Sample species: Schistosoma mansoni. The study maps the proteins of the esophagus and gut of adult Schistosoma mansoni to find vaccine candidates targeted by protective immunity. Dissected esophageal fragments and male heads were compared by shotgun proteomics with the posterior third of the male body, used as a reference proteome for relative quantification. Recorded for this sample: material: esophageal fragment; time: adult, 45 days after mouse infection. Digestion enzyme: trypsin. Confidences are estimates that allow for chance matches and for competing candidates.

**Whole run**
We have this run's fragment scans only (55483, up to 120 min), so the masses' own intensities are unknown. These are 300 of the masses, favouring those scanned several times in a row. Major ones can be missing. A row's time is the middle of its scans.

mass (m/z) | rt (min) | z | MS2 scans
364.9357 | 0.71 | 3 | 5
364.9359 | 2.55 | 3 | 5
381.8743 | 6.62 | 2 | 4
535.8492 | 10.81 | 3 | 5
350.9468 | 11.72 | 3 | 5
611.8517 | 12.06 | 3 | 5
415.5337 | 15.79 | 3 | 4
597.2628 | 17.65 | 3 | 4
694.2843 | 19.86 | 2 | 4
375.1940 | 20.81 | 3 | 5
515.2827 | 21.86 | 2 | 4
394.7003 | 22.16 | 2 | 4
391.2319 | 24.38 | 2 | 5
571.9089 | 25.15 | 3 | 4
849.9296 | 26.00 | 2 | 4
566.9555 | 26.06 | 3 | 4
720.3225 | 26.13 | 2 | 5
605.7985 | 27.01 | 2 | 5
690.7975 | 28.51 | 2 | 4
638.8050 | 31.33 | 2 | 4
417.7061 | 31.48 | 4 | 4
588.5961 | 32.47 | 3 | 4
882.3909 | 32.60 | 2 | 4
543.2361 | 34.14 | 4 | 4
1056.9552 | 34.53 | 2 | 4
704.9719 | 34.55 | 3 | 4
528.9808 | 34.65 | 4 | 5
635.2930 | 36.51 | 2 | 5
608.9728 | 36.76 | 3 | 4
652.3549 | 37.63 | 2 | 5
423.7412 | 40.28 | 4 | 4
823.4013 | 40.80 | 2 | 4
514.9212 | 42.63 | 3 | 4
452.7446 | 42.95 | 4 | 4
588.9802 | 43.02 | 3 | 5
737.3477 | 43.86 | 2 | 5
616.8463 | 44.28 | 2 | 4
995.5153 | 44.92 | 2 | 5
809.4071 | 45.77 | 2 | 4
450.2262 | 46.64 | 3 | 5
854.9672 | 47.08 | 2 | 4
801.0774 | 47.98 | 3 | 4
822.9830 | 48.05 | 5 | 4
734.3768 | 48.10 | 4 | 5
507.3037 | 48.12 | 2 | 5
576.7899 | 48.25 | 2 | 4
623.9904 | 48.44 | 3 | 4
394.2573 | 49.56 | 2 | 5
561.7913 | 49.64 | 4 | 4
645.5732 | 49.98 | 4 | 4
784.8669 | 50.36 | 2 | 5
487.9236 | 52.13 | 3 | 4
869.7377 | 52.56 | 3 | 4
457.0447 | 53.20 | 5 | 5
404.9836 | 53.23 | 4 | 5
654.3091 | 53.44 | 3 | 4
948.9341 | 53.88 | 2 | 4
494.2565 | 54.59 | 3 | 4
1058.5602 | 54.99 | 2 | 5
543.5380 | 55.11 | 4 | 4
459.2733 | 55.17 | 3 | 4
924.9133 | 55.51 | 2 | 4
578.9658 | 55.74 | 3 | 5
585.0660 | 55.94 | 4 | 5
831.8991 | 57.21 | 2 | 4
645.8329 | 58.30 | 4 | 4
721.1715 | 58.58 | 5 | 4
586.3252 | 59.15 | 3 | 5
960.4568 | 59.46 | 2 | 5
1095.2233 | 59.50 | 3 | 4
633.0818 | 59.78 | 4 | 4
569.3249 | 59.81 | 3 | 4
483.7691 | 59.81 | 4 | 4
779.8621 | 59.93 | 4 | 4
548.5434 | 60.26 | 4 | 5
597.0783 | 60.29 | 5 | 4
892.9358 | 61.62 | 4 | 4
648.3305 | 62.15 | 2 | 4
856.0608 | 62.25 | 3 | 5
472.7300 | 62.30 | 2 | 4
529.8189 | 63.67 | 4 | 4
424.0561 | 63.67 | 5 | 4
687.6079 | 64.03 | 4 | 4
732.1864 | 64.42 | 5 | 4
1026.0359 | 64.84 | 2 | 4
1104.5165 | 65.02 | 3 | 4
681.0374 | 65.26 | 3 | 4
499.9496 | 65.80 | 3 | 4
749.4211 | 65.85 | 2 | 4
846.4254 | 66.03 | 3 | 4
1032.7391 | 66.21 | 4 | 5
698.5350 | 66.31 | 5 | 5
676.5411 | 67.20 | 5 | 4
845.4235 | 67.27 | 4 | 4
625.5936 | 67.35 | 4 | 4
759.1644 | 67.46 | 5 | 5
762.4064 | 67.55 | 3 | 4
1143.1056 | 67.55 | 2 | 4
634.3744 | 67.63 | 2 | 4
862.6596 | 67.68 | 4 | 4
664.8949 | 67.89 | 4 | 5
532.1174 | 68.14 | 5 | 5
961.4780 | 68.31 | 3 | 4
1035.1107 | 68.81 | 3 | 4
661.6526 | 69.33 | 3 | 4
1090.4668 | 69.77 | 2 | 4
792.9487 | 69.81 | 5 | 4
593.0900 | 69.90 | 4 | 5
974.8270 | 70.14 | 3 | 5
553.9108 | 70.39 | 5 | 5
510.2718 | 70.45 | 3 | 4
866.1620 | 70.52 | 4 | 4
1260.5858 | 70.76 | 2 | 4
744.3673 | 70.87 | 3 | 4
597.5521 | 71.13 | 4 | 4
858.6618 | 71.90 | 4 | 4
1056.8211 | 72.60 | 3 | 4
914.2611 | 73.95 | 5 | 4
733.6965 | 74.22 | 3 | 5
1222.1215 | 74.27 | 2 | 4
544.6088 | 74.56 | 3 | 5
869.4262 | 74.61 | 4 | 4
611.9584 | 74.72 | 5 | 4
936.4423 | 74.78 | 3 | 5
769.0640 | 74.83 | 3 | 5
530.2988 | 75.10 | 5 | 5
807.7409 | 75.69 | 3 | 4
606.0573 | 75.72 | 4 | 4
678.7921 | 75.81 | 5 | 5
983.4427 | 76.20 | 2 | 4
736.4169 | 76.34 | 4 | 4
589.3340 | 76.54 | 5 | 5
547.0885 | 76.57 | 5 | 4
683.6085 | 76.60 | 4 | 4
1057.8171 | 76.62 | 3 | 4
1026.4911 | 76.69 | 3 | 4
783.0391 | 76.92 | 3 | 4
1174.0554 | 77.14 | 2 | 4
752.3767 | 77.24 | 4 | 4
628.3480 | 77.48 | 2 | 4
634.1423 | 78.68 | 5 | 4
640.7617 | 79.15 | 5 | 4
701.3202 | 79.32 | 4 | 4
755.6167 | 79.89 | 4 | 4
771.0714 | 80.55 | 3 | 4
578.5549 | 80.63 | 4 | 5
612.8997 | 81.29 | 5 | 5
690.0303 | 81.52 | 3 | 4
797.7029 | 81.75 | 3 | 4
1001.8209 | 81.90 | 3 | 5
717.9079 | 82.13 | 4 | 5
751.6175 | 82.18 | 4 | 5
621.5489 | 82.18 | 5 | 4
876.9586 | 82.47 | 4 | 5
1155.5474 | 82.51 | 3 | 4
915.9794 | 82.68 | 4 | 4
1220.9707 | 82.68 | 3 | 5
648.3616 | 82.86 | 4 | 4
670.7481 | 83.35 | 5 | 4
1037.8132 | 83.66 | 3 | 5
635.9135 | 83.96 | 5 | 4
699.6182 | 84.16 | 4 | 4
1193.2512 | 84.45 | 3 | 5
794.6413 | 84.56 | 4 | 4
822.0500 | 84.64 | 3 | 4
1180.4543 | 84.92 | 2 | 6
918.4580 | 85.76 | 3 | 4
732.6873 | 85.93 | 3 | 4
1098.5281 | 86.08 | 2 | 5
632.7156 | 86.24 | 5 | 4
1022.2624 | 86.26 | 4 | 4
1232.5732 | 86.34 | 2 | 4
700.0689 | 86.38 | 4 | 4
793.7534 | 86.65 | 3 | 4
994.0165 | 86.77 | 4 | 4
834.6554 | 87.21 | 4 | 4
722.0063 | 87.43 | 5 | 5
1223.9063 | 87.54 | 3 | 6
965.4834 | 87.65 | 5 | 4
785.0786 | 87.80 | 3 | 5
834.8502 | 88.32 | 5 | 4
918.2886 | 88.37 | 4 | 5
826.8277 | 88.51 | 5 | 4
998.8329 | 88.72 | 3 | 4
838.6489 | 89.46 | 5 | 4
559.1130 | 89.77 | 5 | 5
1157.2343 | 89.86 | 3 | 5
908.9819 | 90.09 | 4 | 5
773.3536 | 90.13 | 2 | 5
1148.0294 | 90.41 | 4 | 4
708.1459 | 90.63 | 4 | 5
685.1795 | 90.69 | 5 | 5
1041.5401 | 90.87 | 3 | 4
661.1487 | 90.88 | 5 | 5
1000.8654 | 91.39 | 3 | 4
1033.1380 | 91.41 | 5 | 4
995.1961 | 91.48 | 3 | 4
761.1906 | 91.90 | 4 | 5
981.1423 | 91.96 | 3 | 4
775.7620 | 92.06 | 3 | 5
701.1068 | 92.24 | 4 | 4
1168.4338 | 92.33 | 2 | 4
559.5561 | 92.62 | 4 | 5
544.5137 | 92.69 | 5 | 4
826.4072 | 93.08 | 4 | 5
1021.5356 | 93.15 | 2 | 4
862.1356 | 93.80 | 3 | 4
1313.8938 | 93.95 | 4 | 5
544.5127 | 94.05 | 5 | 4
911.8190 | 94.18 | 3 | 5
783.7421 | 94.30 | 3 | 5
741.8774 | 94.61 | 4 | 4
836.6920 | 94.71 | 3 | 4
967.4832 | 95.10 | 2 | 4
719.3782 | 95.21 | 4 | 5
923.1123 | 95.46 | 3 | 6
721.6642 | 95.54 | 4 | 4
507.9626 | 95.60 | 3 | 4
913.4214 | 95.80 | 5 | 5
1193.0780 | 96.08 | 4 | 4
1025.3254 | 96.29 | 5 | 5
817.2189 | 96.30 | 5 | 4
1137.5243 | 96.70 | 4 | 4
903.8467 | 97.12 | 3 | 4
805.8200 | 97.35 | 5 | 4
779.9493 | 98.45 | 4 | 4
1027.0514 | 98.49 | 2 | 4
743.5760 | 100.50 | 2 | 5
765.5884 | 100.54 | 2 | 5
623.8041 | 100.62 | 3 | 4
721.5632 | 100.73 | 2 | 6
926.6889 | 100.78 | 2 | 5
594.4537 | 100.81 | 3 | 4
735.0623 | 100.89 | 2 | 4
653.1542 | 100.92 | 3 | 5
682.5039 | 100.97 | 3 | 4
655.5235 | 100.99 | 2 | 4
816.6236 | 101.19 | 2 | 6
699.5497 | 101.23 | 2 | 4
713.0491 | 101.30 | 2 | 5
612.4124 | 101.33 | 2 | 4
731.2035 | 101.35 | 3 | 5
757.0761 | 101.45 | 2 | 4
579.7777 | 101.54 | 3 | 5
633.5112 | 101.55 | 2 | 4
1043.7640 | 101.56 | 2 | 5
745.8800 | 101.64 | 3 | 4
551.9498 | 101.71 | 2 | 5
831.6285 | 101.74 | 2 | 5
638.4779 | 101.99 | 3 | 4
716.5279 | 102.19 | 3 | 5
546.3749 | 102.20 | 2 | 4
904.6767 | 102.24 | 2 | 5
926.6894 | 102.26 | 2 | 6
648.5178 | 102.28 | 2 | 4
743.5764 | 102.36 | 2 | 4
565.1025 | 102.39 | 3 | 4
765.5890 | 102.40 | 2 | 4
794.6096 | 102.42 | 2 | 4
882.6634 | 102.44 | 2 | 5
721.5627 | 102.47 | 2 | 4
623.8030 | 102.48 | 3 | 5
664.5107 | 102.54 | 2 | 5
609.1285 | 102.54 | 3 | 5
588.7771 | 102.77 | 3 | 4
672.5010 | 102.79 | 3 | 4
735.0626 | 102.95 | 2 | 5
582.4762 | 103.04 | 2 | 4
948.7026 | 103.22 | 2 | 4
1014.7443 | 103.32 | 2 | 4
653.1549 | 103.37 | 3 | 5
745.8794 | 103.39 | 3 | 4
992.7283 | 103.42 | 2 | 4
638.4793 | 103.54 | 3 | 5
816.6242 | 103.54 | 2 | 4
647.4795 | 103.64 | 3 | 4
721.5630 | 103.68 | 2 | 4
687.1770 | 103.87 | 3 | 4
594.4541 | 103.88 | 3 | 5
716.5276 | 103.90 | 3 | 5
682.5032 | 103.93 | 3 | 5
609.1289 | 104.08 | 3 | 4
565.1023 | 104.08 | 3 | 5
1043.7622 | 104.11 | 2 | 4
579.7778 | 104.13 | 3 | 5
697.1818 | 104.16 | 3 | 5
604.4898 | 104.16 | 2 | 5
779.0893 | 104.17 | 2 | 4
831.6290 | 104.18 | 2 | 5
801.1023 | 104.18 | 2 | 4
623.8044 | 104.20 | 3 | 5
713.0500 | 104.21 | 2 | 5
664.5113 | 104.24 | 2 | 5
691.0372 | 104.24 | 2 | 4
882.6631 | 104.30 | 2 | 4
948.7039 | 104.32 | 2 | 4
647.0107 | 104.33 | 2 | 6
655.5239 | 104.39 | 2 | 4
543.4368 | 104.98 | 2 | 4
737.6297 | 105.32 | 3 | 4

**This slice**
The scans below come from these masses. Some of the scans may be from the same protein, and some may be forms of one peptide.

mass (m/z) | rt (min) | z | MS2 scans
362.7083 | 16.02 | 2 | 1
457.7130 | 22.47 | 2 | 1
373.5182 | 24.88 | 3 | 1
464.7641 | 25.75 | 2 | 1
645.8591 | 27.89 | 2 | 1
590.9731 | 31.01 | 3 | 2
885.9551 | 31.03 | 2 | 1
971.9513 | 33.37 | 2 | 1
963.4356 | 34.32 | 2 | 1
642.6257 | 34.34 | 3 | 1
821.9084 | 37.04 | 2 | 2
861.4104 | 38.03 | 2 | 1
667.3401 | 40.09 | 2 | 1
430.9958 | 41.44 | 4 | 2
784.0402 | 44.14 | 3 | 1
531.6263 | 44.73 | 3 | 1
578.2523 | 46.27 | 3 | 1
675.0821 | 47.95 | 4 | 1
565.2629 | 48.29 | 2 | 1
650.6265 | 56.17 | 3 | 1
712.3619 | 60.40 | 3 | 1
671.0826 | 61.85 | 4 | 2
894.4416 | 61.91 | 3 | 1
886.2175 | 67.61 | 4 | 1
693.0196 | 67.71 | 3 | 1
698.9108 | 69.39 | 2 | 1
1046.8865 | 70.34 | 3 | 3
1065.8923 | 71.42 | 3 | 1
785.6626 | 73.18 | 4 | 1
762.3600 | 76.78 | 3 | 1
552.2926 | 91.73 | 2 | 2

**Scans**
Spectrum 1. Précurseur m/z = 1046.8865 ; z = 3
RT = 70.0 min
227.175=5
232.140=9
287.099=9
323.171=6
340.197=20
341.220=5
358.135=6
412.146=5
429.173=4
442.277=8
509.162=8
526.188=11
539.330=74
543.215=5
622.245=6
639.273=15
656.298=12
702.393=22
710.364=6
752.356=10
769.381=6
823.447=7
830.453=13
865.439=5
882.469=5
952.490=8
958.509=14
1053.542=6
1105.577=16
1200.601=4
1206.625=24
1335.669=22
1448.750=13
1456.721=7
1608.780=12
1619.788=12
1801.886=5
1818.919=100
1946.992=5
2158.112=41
Peptide call: NGDAANILLVPNKPLC[Carbamidomethyl]LETFQQYPPLGR
Certainty: near certain
Source protein: Elongation factor 1-alpha (G4VAD2)
Peak identities: {"232.140": "y2", "442.277": "y4", "539.330": "y5", "702.393": "y6", "830.453": "y7", "958.509": "y8", "1105.577": "y9", "1206.625": "y10", "1335.669": "y11", "1448.750": "y12", "1608.780": "y13", "1818.919": "y15", "2158.112": "y18", "287.099": "b3", "358.135": "b4", "429.173": "b5", "543.215": "b6", "656.298": "b7", "769.381": "b8", "882.469": "b9", "1801.886": "y15-NH3", "412.146": "b5-NH3", "526.188": "b6-NH3", "639.273": "b7-NH3", "752.356": "b8-NH3", "865.439": "b9-NH3", "227.175": "internal IL", "340.197": "internal PNK", "341.220": "internal NIL", "710.364": "internal PNKPLC[Carbamidomethyl]"}

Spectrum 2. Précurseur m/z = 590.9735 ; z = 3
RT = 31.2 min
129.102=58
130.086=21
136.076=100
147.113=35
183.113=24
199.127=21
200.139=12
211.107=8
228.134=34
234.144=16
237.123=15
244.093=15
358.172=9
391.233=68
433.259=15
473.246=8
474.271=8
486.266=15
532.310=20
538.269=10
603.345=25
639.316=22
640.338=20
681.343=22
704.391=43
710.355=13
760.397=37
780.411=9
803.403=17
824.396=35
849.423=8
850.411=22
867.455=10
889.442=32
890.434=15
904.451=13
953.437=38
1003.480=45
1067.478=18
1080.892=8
Peptide call: KTGQAPGYTYTAANISK
Certainty: near certain
Source protein: Cytochrome c-like protein (Q15EU2)
Peak identities: {"147.113": "y1", "234.144": "y2", "532.310": "y5", "603.345": "y6", "704.391": "y7", "867.455": "y8", "486.266": "b5", "640.338": "b7", "803.403": "b8", "904.451": "b9", "129.102": "y1-H2O", "130.086": "y1-NH3", "358.172": "internal TGQA", "136.076": "Imm-Y"}
Likely also present: INENATM[Oxidation]PFK [z=2] - b2 228.134, y3 391.233, y4 538.269, y5 639.316, y6 710.355, y7 824.396, y8 953.437, y9 1067.478

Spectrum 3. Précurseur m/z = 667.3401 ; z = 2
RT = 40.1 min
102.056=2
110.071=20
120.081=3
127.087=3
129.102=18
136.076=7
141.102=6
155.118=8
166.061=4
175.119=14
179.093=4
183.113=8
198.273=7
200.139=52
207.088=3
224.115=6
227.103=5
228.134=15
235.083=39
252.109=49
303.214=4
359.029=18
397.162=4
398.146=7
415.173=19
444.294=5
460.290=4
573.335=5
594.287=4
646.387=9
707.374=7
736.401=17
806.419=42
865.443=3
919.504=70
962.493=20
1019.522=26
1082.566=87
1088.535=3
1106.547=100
Peptide call: NISGPEYEVVAR
Certainty: near certain
Source protein: FACT complex subunit SSRP1 (A0A3Q0KPJ4)
Peak identities: {"175.119": "y1", "444.294": "y4", "573.335": "y5", "736.401": "y6", "865.443": "y7", "962.493": "y8", "1019.522": "y9", "1106.547": "y10", "228.134": "b2", "1088.535": "b10", "200.139": "a2", "102.056": "Imm-E", "136.076": "Imm-Y"}

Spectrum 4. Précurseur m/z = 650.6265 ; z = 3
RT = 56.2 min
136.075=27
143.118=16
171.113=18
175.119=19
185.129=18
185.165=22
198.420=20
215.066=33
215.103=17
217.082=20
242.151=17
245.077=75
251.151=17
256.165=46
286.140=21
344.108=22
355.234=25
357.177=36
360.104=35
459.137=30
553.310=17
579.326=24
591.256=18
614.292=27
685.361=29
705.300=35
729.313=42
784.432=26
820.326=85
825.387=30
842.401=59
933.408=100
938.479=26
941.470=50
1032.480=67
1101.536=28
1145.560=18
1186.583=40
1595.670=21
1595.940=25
Peptide call: unassigned

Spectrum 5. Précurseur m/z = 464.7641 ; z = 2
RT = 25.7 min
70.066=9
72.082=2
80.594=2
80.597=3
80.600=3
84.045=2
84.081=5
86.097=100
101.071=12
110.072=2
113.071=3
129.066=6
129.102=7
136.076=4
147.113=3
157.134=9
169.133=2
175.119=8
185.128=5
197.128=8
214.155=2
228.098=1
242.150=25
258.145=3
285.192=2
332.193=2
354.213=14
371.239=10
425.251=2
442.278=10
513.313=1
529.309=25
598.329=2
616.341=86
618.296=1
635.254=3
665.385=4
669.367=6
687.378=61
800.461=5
Peptide call: GALASSAPVR
Certainty: near certain
Source protein: Family S28 unassigned peptidase (S28 family) (G4VRT6)
Peak identities: {"175.119": "y1", "371.239": "y3", "442.278": "y4", "529.309": "y5", "616.341": "y6", "687.378": "y7", "800.461": "y8", "129.066": "b2", "242.150": "b3", "354.213": "y3-NH3", "425.251": "y4-NH3", "598.329": "y6-H2O", "669.367": "y7-H2O", "101.071": "a2", "214.155": "a3", "157.134": "internal AL-CO", "169.133": "internal PV-CO", "185.128": "internal AL", "197.128": "internal PV", "70.066": "Imm-P", "72.082": "Imm-V", "86.097": "Imm-L/I"}

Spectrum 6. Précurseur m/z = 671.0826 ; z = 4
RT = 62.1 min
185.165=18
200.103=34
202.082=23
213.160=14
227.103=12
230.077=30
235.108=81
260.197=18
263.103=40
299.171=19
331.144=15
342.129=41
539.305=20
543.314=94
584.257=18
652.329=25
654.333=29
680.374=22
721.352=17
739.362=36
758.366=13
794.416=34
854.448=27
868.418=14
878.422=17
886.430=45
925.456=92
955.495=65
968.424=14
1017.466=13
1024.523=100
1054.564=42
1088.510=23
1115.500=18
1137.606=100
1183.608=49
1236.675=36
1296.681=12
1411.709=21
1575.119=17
Peptide call: NDPPKEAESFMAQVIVMNHPGEIK
Certainty: very likely
Source protein: Elongation factor 1-alpha (G4VAD2)
Peak identities: {"260.197": "y2", "543.314": "y5", "680.374": "y6", "794.416": "y7", "925.456": "y8", "1024.523": "y9", "1137.606": "y10", "1236.675": "y11", "230.077": "b2", "968.424": "b9", "1115.500": "b10", "202.082": "a2", "185.165": "internal VI-CO", "200.103": "internal AQ", "213.160": "internal VI", "235.108": "internal SF", "299.171": "internal AQV", "331.144": "internal MAQ", "652.329": "internal PPKEAE"}
Likely also present: DFLPEDIEVTTVDNHLR [z=3] - b2 263.103, y4 539.305, y5 654.333, y7 854.448, y8 955.495, y9 1054.564, y10 1183.608, y12 1411.709

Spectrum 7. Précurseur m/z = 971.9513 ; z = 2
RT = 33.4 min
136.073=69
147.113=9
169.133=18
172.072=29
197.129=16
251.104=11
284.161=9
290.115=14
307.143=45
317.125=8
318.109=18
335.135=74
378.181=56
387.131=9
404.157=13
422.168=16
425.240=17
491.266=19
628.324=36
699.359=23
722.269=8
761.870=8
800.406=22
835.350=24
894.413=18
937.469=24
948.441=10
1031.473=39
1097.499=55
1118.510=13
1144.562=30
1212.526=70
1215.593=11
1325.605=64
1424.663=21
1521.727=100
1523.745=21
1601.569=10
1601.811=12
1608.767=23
Peptide call: NGYSPVLDC[Carbamidomethyl]HTAHIAC[Carbamidomethyl]K
Certainty: near certain
Source protein: Elongation factor 1-alpha (G4VAD2)
Peak identities: {"147.113": "y1", "307.143": "y2", "378.181": "y3", "491.266": "y4", "628.324": "y5", "699.359": "y6", "800.406": "y7", "937.469": "y8", "1097.499": "y9", "1212.526": "y10", "1325.605": "y11", "1521.727": "y13", "1608.767": "y14", "172.072": "b2", "335.135": "b3", "422.168": "b4", "290.115": "y2-NH3", "317.125": "b3-H2O", "318.109": "b3-NH3", "404.157": "b4-H2O", "169.133": "internal PV-CO", "197.129": "internal PV", "251.104": "internal YS", "284.161": "internal SPV", "425.240": "internal PVLD"}

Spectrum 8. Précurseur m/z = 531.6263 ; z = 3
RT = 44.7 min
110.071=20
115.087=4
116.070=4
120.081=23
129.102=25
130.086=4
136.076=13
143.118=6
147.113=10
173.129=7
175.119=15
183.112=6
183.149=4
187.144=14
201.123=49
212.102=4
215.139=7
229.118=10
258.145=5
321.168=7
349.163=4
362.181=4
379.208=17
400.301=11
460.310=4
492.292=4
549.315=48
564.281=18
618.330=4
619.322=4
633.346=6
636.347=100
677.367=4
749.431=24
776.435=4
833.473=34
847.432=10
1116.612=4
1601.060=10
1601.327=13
Peptide call: GGPHKVGPNLSGLFGR
Certainty: near certain
Source protein: Cytochrome c-like protein (Q15EU2)
Peak identities: {"175.119": "y1", "379.208": "y3", "492.292": "y4", "549.315": "y5", "636.347": "y6", "749.431": "y7", "1116.612": "y11", "212.102": "b3", "349.163": "b4", "633.346": "b7", "362.181": "y3-NH3", "618.330": "y6-H2O", "619.322": "y6-NH3", "321.168": "a4", "173.129": "internal LS-CO", "183.112": "internal LS-H2O", "201.123": "internal LS", "258.145": "internal LSG", "110.071": "Imm-H", "120.081": "Imm-F"}

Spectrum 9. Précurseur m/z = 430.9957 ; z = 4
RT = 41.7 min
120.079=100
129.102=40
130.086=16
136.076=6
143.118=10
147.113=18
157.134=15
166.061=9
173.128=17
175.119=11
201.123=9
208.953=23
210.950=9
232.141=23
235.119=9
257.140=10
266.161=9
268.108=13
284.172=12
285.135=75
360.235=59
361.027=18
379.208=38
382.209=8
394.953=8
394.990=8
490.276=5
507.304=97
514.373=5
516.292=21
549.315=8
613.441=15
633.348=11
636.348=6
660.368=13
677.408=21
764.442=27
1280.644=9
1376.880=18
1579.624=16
Relative to scan 8, the neutral mass is about 128.10 Da heavier. Shared peaks include that scan's b7. Shifted by that mass: scan 8's y3 to 507.304 (y4 here), y5 to 677.408 (y6 here), y6 to 764.442 (y7 here).
Peptide call: GGPHKVGPNLSGLFGRK
Certainty: very likely
Source protein: Cytochrome c-like protein (Q15EU2)
Peak identities: {"147.113": "y1", "360.235": "y3", "507.304": "y4", "677.408": "y6", "764.442": "y7", "633.348": "b7", "129.102": "y1-H2O", "130.086": "y1-NH3", "490.276": "y4-NH3", "173.128": "internal LS-CO", "201.123": "internal LS", "235.119": "internal PH", "266.161": "internal HK", "382.209": "internal GPNL", "120.079": "Imm-F"}

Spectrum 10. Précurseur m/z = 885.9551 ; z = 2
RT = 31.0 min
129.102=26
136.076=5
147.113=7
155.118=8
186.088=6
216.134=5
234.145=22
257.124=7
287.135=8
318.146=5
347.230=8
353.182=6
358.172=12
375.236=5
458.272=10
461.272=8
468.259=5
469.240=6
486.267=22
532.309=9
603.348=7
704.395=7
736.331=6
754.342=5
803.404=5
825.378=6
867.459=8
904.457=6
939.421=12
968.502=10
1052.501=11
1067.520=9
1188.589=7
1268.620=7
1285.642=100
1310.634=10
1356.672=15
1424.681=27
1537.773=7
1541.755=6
The same neutral mass as scan 2, in a different charge state and at about the same time. The peaks in common include that scan's b8, b9, y1, y2, y5, y6, y7 and y8.
Peptide call: KTGQAPGYTYTAANISK
Certainty: near certain
Source protein: Cytochrome c-like protein (Q15EU2)
Peak identities: {"147.113": "y1", "234.145": "y2", "347.230": "y3", "461.272": "y4", "532.309": "y5", "603.348": "y6", "704.395": "y7", "867.459": "y8", "968.502": "y9", "1188.589": "y11", "1285.642": "y12", "1356.672": "y13", "1541.755": "y15", "486.267": "b5", "803.404": "b8", "904.457": "b9", "1067.520": "b10", "1310.634": "b13", "1424.681": "b14", "1537.773": "b15", "129.102": "y1-H2O", "216.134": "y2-H2O", "1268.620": "y12-NH3", "468.259": "b5-H2O", "469.240": "b5-NH3", "458.272": "a5", "186.088": "internal GQ", "257.124": "internal GQA", "287.135": "internal TGQ", "318.146": "internal PGY", "358.172": "internal TGQA", "136.076": "Imm-Y"}

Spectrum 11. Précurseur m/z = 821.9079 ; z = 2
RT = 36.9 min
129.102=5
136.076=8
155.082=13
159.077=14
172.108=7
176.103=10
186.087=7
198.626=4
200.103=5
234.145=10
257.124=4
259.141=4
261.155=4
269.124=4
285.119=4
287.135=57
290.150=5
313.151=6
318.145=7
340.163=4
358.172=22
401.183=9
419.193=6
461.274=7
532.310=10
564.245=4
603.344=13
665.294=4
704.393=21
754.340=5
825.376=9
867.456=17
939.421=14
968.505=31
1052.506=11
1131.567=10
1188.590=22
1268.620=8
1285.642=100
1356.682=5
Against scan 10, this peptide measures about 128.09 Da lighter. Shared peaks include that scan's y5, y6, y7, y8, y9, y11, y12 and y13. Moved by the same mass: scan 10's b5 to 358.172 (b4 here), b10 to 939.421 (b9 here).
Peptide call: TGQAPGYTYTAANISK
Certainty: near certain
Source protein: Cytochrome c-like protein (Q15EU2)
Peak identities: {"234.145": "y2", "461.274": "y4", "532.310": "y5", "603.344": "y6", "704.393": "y7", "867.456": "y8", "968.505": "y9", "1131.567": "y10", "1188.590": "y11", "1285.642": "y12", "1356.682": "y13", "159.077": "b2", "287.135": "b3", "358.172": "b4", "939.421": "b9", "129.102": "y1-H2O", "1268.620": "y12-NH3", "269.124": "b3-H2O", "340.163": "b4-H2O", "259.141": "a3", "155.082": "internal PG", "172.108": "internal QA-CO", "186.087": "internal GQ", "200.103": "internal QA", "257.124": "internal GQA", "318.145": "internal PGY", "419.193": "internal PGYT", "136.076": "Imm-Y"}

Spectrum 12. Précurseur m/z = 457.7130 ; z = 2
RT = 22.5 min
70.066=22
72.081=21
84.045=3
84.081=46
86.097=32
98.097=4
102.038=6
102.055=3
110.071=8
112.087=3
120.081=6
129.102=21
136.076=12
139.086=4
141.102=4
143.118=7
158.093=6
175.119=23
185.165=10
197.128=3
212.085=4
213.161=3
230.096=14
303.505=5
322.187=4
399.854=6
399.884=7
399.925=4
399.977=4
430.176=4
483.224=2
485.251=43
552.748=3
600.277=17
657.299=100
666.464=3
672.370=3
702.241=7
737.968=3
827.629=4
Peptide call: not identified

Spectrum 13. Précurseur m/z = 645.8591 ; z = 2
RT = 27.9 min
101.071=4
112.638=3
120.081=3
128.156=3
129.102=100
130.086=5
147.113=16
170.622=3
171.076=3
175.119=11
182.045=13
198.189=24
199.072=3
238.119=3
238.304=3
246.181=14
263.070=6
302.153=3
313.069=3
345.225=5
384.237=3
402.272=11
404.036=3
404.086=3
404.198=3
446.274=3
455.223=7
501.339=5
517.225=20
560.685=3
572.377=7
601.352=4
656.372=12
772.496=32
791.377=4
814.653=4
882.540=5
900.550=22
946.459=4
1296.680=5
Peptide call: DM[Oxidation]KQTVAVGVVK
Certainty: near certain
Source protein: Elongation factor 1-alpha (G4VAD2)
Peak identities: {"147.113": "y1", "246.181": "y2", "402.272": "y4", "501.339": "y5", "572.377": "y6", "772.496": "y8", "900.550": "y9", "263.070": "b2", "946.459": "b9", "129.102": "y1-H2O", "130.086": "y1-NH3", "882.540": "y9-H2O", "199.072": "b2-CH4SO", "455.223": "b4-CH4SO", "404.198": "internal M[Oxidation]KQ", "101.071": "Imm-Q"}

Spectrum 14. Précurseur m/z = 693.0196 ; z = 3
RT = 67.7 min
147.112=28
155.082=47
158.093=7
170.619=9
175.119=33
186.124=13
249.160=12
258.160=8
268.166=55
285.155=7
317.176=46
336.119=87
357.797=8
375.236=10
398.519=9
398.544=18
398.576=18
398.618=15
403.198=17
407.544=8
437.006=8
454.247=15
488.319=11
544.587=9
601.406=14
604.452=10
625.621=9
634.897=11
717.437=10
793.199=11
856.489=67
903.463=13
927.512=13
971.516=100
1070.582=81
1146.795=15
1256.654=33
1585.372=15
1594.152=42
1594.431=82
Peptide call: not identified

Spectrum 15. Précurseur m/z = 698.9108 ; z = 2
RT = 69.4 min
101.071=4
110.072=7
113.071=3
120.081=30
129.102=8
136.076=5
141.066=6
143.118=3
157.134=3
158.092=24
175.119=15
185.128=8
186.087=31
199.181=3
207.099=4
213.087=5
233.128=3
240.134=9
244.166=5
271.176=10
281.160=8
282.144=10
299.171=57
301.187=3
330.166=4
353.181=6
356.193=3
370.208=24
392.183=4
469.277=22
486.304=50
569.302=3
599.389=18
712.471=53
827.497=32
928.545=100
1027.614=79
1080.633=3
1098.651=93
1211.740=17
Peptide call: NALAVTDLIPTLR
Certainty: near certain
Source protein: Family S28 unassigned peptidase (S28 family) (G4VRT6)
Peak identities: {"175.119": "y1", "486.304": "y4", "599.389": "y5", "712.471": "y6", "827.497": "y7", "928.545": "y8", "1027.614": "y9", "1098.651": "y10", "1211.740": "y11", "186.087": "b2", "299.171": "b3", "370.208": "b4", "469.277": "b5", "1080.633": "y10-H2O", "281.160": "b3-H2O", "282.144": "b3-NH3", "353.181": "b4-NH3", "158.092": "a2", "271.176": "a3", "157.134": "internal AL-CO", "185.128": "internal AL", "330.166": "internal TDL"}

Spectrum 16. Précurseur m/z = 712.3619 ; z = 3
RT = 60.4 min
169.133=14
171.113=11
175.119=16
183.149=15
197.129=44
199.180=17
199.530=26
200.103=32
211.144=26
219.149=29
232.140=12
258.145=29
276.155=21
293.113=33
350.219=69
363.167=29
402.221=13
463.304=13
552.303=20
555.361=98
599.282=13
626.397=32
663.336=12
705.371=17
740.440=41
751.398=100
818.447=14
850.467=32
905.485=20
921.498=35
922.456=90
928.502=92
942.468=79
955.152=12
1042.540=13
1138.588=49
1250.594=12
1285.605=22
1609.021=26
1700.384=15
Peptide call: VIHITNDEYEAVAQYIEK
Certainty: very likely
Source protein: DDRGK domain-containing protein 1 (G4VLV7)
Peak identities: {"276.155": "y2", "552.303": "y4", "751.398": "y6", "850.467": "y7", "921.498": "y8", "350.219": "b3", "463.304": "b4", "922.456": "b8", "1285.605": "b11", "258.145": "y2-H2O", "663.336": "y5-NH3", "363.167": "internal AQY"}

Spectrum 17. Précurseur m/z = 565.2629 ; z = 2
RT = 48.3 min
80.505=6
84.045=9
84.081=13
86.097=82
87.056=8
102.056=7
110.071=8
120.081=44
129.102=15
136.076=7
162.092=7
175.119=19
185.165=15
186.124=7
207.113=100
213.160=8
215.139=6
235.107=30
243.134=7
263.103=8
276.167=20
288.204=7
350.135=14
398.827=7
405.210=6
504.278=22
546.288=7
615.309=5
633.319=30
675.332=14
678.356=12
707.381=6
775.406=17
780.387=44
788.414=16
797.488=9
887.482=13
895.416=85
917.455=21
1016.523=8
Peptide call: SFDFEVETR
Certainty: near certain
Source protein: FACT complex subunit SSRP1 (A0A3Q0KPJ4)
Peak identities: {"175.119": "y1", "276.167": "y2", "405.210": "y3", "504.278": "y4", "633.319": "y5", "780.387": "y6", "895.416": "y7", "235.107": "b2", "350.135": "b3", "615.309": "y5-H2O", "207.113": "a2", "263.103": "internal FD", "84.045": "Imm-E-H2O", "102.056": "Imm-E", "120.081": "Imm-F"}

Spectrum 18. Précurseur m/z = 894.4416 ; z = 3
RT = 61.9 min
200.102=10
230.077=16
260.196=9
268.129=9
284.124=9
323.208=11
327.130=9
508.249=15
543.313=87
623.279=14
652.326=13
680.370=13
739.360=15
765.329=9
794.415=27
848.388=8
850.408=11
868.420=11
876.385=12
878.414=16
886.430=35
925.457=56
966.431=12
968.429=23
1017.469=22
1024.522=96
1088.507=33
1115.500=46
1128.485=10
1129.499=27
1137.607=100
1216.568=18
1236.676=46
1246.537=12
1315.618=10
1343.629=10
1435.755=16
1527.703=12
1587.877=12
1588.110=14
Same neutral mass as scan 6, at another charge and at about the same time. Shared peaks include scan 6's y2, y5, y6, y7, y8, y9, y10 and y11.
Peptide call: NDPPKEAESFMAQVIVMNHPGEIK
Certainty: near certain
Source protein: Elongation factor 1-alpha (G4VAD2)
Peak identities: {"260.196": "y2", "543.313": "y5", "680.370": "y6", "794.415": "y7", "925.457": "y8", "1024.522": "y9", "1137.607": "y10", "1236.676": "y11", "230.077": "b2", "327.130": "b3", "968.429": "b9", "1115.500": "b10", "1246.537": "b11", "268.129": "b5-NH3++", "200.102": "internal AQ", "284.124": "internal PGE", "323.208": "internal PPK", "652.326": "internal PPKEAE"}

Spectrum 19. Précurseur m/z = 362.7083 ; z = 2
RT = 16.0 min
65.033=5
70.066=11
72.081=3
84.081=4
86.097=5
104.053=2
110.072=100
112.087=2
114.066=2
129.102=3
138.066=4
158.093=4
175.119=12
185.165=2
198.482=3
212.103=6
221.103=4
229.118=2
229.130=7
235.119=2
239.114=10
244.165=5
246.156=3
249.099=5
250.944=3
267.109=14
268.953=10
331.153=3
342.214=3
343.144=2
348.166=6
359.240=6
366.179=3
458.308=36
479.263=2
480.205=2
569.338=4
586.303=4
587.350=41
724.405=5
Peptide call: unknown

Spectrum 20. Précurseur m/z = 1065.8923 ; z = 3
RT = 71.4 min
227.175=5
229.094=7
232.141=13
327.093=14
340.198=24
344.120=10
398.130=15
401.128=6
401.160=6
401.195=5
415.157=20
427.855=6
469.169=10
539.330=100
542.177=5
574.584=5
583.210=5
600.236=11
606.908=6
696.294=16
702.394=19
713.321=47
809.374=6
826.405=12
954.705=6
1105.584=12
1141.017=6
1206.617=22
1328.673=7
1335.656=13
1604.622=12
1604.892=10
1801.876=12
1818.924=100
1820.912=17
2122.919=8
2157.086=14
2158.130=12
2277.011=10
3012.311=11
Peptide call: [Carbamidomethyl]-NGDAANILLVPNKPLC[Carbamidomethyl]LETFQQYPPLGR
Certainty: toss-up
Source protein: Elongation factor 1-alpha (G4VAD2), if the peptide is right
Peak identities: {"232.141": "y2", "539.330": "y5", "702.394": "y6", "1105.584": "y9", "1206.617": "y10", "1818.924": "y15", "2158.130": "y18", "229.094": "b2", "344.120": "b3", "415.157": "b4", "600.236": "b6", "713.321": "b7", "826.405": "b8", "327.093": "b3-NH3", "398.130": "b4-NH3", "469.169": "b5-NH3", "583.210": "b6-NH3", "696.294": "b7-NH3", "809.374": "b8-NH3", "227.175": "internal IL", "340.198": "internal PNK"}

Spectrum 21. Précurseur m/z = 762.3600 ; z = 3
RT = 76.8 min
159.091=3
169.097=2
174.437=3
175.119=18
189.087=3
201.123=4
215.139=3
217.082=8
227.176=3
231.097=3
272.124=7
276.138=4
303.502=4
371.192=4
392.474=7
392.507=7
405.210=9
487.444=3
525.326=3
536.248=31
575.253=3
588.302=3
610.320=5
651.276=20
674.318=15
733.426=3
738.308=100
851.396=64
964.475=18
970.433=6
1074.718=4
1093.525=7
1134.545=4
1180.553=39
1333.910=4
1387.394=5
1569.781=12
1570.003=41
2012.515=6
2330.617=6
Peptide call: unknown

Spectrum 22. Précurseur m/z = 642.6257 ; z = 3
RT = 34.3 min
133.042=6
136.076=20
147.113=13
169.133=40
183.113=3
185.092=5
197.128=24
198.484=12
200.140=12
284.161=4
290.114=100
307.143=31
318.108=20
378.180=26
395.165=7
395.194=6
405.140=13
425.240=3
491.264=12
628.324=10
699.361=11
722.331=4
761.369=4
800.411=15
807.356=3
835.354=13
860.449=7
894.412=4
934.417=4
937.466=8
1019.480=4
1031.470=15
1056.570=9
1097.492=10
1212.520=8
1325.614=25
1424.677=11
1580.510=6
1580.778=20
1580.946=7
Against scan 7, this peptide measures about 17.03 Da lighter. Recurring here: scan 7's y4, y5, y6, y7, y8, y9, y10 and y11. Shifted by that mass: that scan's b3 to 318.108, b4 to 405.140.
Peptide call: N[Ammonia-loss]GYSPVLDC[Carbamidomethyl]HTAHIAC[Carbamidomethyl]K
Certainty: likely
Source protein: Elongation factor 1-alpha (G4VAD2), if the peptide is right
Peak identities: {"147.113": "y1", "307.143": "y2", "378.180": "y3", "491.264": "y4", "628.324": "y5", "699.361": "y6", "800.411": "y7", "937.466": "y8", "1097.492": "y9", "1212.520": "y10", "1325.614": "y11", "1424.677": "y12", "761.369": "y13++", "318.108": "b3", "405.140": "b4", "290.114": "a3", "169.133": "internal PV-CO", "185.092": "internal SP", "197.128": "internal PV", "284.161": "internal SPV", "425.240": "internal PVLD", "722.331": "internal PVLDC[Carbamidomethyl]H", "133.042": "Imm-C(cam)", "136.076": "Imm-Y"}

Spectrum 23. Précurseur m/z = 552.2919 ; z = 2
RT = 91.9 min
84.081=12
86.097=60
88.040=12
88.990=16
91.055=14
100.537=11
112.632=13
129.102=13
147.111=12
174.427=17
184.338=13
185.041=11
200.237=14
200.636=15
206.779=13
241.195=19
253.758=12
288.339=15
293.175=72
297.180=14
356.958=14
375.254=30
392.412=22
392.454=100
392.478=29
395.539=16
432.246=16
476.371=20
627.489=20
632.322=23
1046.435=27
Peptide call: none found

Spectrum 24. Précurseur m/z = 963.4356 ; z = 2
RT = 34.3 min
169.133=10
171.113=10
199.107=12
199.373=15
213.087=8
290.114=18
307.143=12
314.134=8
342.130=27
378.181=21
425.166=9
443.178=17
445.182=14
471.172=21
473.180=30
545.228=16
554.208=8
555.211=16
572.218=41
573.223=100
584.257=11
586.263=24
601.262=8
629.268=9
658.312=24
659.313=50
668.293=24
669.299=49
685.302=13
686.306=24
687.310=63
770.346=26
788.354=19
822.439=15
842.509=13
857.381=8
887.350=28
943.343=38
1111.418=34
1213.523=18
Peptide call: N[Ammonia-loss]GYSPVLDC[Carbamidomethyl]HTAHIAC[Carbamidomethyl]K
Certainty: long shot
Source protein: Elongation factor 1-alpha (G4VAD2), if the peptide is right
Peak identities: {"307.143": "y2", "378.181": "y3", "601.262": "b6", "555.211": "b10-NH3++", "290.114": "a3"}

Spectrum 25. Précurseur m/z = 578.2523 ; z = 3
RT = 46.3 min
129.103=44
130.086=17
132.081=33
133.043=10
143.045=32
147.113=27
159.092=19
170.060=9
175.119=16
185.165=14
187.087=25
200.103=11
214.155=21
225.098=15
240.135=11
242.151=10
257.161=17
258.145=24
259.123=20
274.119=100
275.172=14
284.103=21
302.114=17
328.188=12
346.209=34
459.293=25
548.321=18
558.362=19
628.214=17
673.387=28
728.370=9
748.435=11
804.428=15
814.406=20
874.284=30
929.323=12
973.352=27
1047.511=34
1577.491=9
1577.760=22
Peptide call: DWC[Carbamidomethyl]SHNEMDVLAQK
Certainty: near certain
Source protein: Putative fad oxidoreductase (A0A3Q0KKL2)
Peak identities: {"147.113": "y1", "275.172": "y2", "346.209": "y3", "459.293": "y4", "558.362": "y5", "673.387": "y6", "804.428": "y7", "1047.511": "y9", "302.114": "b2", "929.323": "b7", "129.103": "y1-H2O", "130.086": "y1-NH3", "257.161": "y2-H2O", "258.145": "y2-NH3", "284.103": "b2-H2O", "274.119": "a2", "200.103": "internal AQ", "225.098": "internal SH", "328.188": "internal DVL", "133.043": "Imm-C(cam)", "159.092": "Imm-W"}

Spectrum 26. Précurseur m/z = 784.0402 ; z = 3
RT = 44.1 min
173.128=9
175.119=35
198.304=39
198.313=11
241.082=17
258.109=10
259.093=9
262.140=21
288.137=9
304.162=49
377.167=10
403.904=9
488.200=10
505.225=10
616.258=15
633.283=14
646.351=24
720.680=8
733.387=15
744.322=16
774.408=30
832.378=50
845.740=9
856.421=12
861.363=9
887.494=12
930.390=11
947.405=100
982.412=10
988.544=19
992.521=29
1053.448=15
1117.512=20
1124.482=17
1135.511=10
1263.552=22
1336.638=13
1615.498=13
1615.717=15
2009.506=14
Peptide call: LKQEFSIEEEGLDAQQQDDK
Certainty: very likely
Source protein: DDRGK domain-containing protein 1 (G4VLV7)
Peak identities: {"262.140": "y2", "377.167": "y3", "505.225": "y4", "633.283": "y5", "832.378": "y7", "947.405": "y8", "1117.512": "y10", "646.351": "b5", "733.387": "b6", "488.200": "y4-NH3", "616.258": "y5-NH3", "744.322": "y6-NH3", "241.082": "internal EE-H2O", "258.109": "internal QE", "259.093": "internal EE"}

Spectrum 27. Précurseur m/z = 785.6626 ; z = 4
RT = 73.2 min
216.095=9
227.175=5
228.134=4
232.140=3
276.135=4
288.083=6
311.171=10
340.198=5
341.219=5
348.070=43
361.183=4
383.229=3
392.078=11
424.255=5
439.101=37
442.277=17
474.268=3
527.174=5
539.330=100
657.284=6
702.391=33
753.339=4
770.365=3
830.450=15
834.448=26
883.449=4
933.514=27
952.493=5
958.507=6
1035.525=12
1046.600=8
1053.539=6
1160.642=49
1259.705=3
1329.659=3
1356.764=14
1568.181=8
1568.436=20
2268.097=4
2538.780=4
Against scan 1, this peptide measures about 0.98 Da heavier. The peaks in common include scan 1's y2, y4, y5, y6, y7 and y8. Moved by the same mass: that scan's b3 to 288.083, b7 to 657.284, b8 to 770.365, b9 to 883.449.
Peptide call: N[Deamidated]GDAANILLVPNKPLC[Carbamidomethyl]LETFQQYPPLGR
Certainty: likely
Source protein: Elongation factor 1-alpha (G4VAD2), if the peptide is right
Peak identities: {"232.140": "y2", "442.277": "y4", "539.330": "y5", "702.391": "y6", "830.450": "y7", "958.507": "y8", "288.083": "b3", "657.284": "b7", "770.365": "b8", "883.449": "b9", "527.174": "b6-NH3", "753.339": "b8-NH3", "311.171": "internal VPN", "340.198": "internal PNK", "341.219": "internal NIL", "424.255": "internal LVPN"}

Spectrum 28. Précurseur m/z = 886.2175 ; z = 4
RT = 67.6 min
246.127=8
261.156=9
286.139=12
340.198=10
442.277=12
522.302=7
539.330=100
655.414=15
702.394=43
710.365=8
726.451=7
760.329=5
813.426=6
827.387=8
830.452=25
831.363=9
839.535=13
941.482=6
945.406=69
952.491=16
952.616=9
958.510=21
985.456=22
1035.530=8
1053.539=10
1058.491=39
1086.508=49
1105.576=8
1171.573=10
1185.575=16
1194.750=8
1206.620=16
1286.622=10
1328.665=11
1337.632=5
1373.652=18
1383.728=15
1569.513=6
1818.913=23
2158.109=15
Peptide call: C[Carbamidomethyl]IKN[Deamidated]GDAANILLVPNKPLC[Carbamidomethyl]LETFQQYPPLGR at M+1
Certainty: very likely
Source protein: Elongation factor 1-alpha (G4VAD2)
Peak identities: {"442.277": "y4", "539.330": "y5", "702.394": "y6", "830.452": "y7", "958.510": "y8", "1105.576": "y9", "1206.620": "y10", "1818.913": "y15", "2158.109": "y18", "760.329": "b7", "831.363": "b8", "945.406": "b9", "1058.491": "b10", "1171.573": "b11", "1383.728": "b13", "522.302": "y5-NH3", "813.426": "y7-NH3", "941.482": "y8-NH3", "246.127": "a2", "340.198": "internal PNK", "710.365": "internal PNKPLC[Carbamidomethyl]"}

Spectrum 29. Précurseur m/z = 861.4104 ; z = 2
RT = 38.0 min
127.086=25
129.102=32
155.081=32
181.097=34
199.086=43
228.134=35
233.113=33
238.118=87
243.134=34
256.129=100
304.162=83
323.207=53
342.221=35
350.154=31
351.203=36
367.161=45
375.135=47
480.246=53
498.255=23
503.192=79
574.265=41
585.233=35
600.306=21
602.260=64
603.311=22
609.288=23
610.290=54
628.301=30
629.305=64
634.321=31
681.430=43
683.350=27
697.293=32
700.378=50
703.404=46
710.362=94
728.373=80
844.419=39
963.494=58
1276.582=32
Peptide call: none found

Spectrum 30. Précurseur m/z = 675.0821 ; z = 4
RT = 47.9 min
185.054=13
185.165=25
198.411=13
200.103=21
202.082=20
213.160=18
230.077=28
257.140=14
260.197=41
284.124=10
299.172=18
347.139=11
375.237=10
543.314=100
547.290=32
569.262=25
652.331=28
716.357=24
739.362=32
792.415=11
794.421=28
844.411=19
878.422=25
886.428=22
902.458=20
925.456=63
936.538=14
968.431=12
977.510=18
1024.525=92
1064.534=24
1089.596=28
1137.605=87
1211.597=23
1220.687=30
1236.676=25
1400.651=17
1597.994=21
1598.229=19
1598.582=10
Against scan 18, the neutral mass is about 16.00 Da heavier. The peaks in common include that scan's b9, y2, y5, y7, y8, y9, y10 and y11.
Peptide call: NDPPKEAESFM[Oxidation]AQVIVMNHPGEIK
Certainty: very likely
Source protein: Elongation factor 1-alpha (G4VAD2)
Peak identities: {"260.197": "y2", "543.314": "y5", "794.421": "y7", "925.456": "y8", "1024.525": "y9", "1137.605": "y10", "1236.676": "y11", "230.077": "b2", "968.431": "b9", "878.422": "b16-NH3++", "202.082": "a2", "185.165": "internal VI-CO", "200.103": "internal AQ", "213.160": "internal VI", "284.124": "internal PGE", "299.172": "internal AQV", "347.139": "internal M[Oxidation]AQ", "652.331": "internal PPKEAE"}

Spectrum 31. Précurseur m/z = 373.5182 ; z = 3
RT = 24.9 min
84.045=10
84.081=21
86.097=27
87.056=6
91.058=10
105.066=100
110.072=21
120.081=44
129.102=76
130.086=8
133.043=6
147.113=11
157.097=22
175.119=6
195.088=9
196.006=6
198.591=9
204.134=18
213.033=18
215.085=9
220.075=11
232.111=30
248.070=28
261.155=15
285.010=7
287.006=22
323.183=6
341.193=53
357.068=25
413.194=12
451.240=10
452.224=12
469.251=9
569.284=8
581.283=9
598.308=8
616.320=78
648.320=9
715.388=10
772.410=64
Peptide call: not identified

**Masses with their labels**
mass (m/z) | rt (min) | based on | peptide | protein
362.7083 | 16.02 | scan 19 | unknown | -
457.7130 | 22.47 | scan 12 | unknown | -
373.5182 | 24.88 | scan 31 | unknown | -
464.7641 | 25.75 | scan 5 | GALASSAPVR | Family S28 unassigned peptidase (S28 family) (G4VRT6)
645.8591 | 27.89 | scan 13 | DM[Oxidation]KQTVAVGVVK | Elongation factor 1-alpha (G4VAD2)
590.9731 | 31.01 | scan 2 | KTGQAPGYTYTAANISK | Cytochrome c-like protein (Q15EU2)
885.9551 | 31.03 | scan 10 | KTGQAPGYTYTAANISK | Cytochrome c-like protein (Q15EU2)
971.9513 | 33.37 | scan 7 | NGYSPVLDC[Carbamidomethyl]HTAHIAC[Carbamidomethyl]K | Elongation factor 1-alpha (G4VAD2)
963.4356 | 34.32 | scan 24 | N[Ammonia-loss]GYSPVLDC[Carbamidomethyl]HTAHIAC[Carbamidomethyl]K (only a guess) | Elongation factor 1-alpha (G4VAD2), if the peptide is right
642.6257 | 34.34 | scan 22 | N[Ammonia-loss]GYSPVLDC[Carbamidomethyl]HTAHIAC[Carbamidomethyl]K (uncertain) | Elongation factor 1-alpha (G4VAD2), if the peptide is right
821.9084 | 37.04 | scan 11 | TGQAPGYTYTAANISK | Cytochrome c-like protein (Q15EU2)
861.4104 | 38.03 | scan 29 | unknown | -
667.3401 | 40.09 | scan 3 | NISGPEYEVVAR | FACT complex subunit SSRP1 (A0A3Q0KPJ4)
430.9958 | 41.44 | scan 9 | GGPHKVGPNLSGLFGRK | Cytochrome c-like protein (Q15EU2)
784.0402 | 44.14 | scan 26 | LKQEFSIEEEGLDAQQQDDK | DDRGK domain-containing protein 1 (G4VLV7)
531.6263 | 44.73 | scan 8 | GGPHKVGPNLSGLFGR | Cytochrome c-like protein (Q15EU2)
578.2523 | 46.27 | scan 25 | DWC[Carbamidomethyl]SHNEMDVLAQK | Putative fad oxidoreductase (A0A3Q0KKL2)
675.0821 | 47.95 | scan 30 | NDPPKEAESFM[Oxidation]AQVIVMNHPGEIK | Elongation factor 1-alpha (G4VAD2)
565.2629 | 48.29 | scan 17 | SFDFEVETR | FACT complex subunit SSRP1 (A0A3Q0KPJ4)
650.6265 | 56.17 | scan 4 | unknown | -
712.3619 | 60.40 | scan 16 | VIHITNDEYEAVAQYIEK | DDRGK domain-containing protein 1 (G4VLV7)
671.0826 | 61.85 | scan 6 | NDPPKEAESFMAQVIVMNHPGEIK | Elongation factor 1-alpha (G4VAD2)
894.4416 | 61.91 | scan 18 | NDPPKEAESFMAQVIVMNHPGEIK | Elongation factor 1-alpha (G4VAD2)
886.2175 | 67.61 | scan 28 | C[Carbamidomethyl]IKN[Deamidated]GDAANILLVPNKPLC[Carbamidomethyl]LETFQQYPPLGR at M+1 | Elongation factor 1-alpha (G4VAD2)
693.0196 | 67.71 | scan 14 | unknown | -
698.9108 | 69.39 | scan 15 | NALAVTDLIPTLR | Family S28 unassigned peptidase (S28 family) (G4VRT6)
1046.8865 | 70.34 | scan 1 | NGDAANILLVPNKPLC[Carbamidomethyl]LETFQQYPPLGR | Elongation factor 1-alpha (G4VAD2)
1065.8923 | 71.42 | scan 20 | [Carbamidomethyl]-NGDAANILLVPNKPLC[Carbamidomethyl]LETFQQYPPLGR (only a guess) | Elongation factor 1-alpha (G4VAD2), if the peptide is right
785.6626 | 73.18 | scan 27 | N[Deamidated]GDAANILLVPNKPLC[Carbamidomethyl]LETFQQYPPLGR (uncertain) | Elongation factor 1-alpha (G4VAD2), if the peptide is right
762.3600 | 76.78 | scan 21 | unknown | -
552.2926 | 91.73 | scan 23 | unknown | -

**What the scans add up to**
- Scans 1, 6, 7, 13, 18, 28 and 30: 5 peptides of Elongation factor 1-alpha (G4VAD2). These scans cover residues 335-375, 397-427 and 432-443 of its 465 residues. Scans 20, 22, 24 and 27 may belong here too.
- Scans 2, 8, 9, 10 and 11: 4 peptides of Cytochrome c-like protein (Q15EU2). These scans cover residues 28-60 of its 108 residues.
- Scans 3 and 17: 2 peptides of FACT complex subunit SSRP1 (A0A3Q0KPJ4). These scans cover residues 304-315 and 387-395 of its 685 residues.
- Scans 5 and 15: 2 peptides of Family S28 unassigned peptidase (S28 family) (G4VRT6). These scans cover residues 175-184 and 291-303 of its 472 residues.
- Scans 16 and 26: 2 peptides of DDRGK domain-containing protein 1 (G4VLV7). These scans cover residues 175-194 and 252-269 of its 295 residues.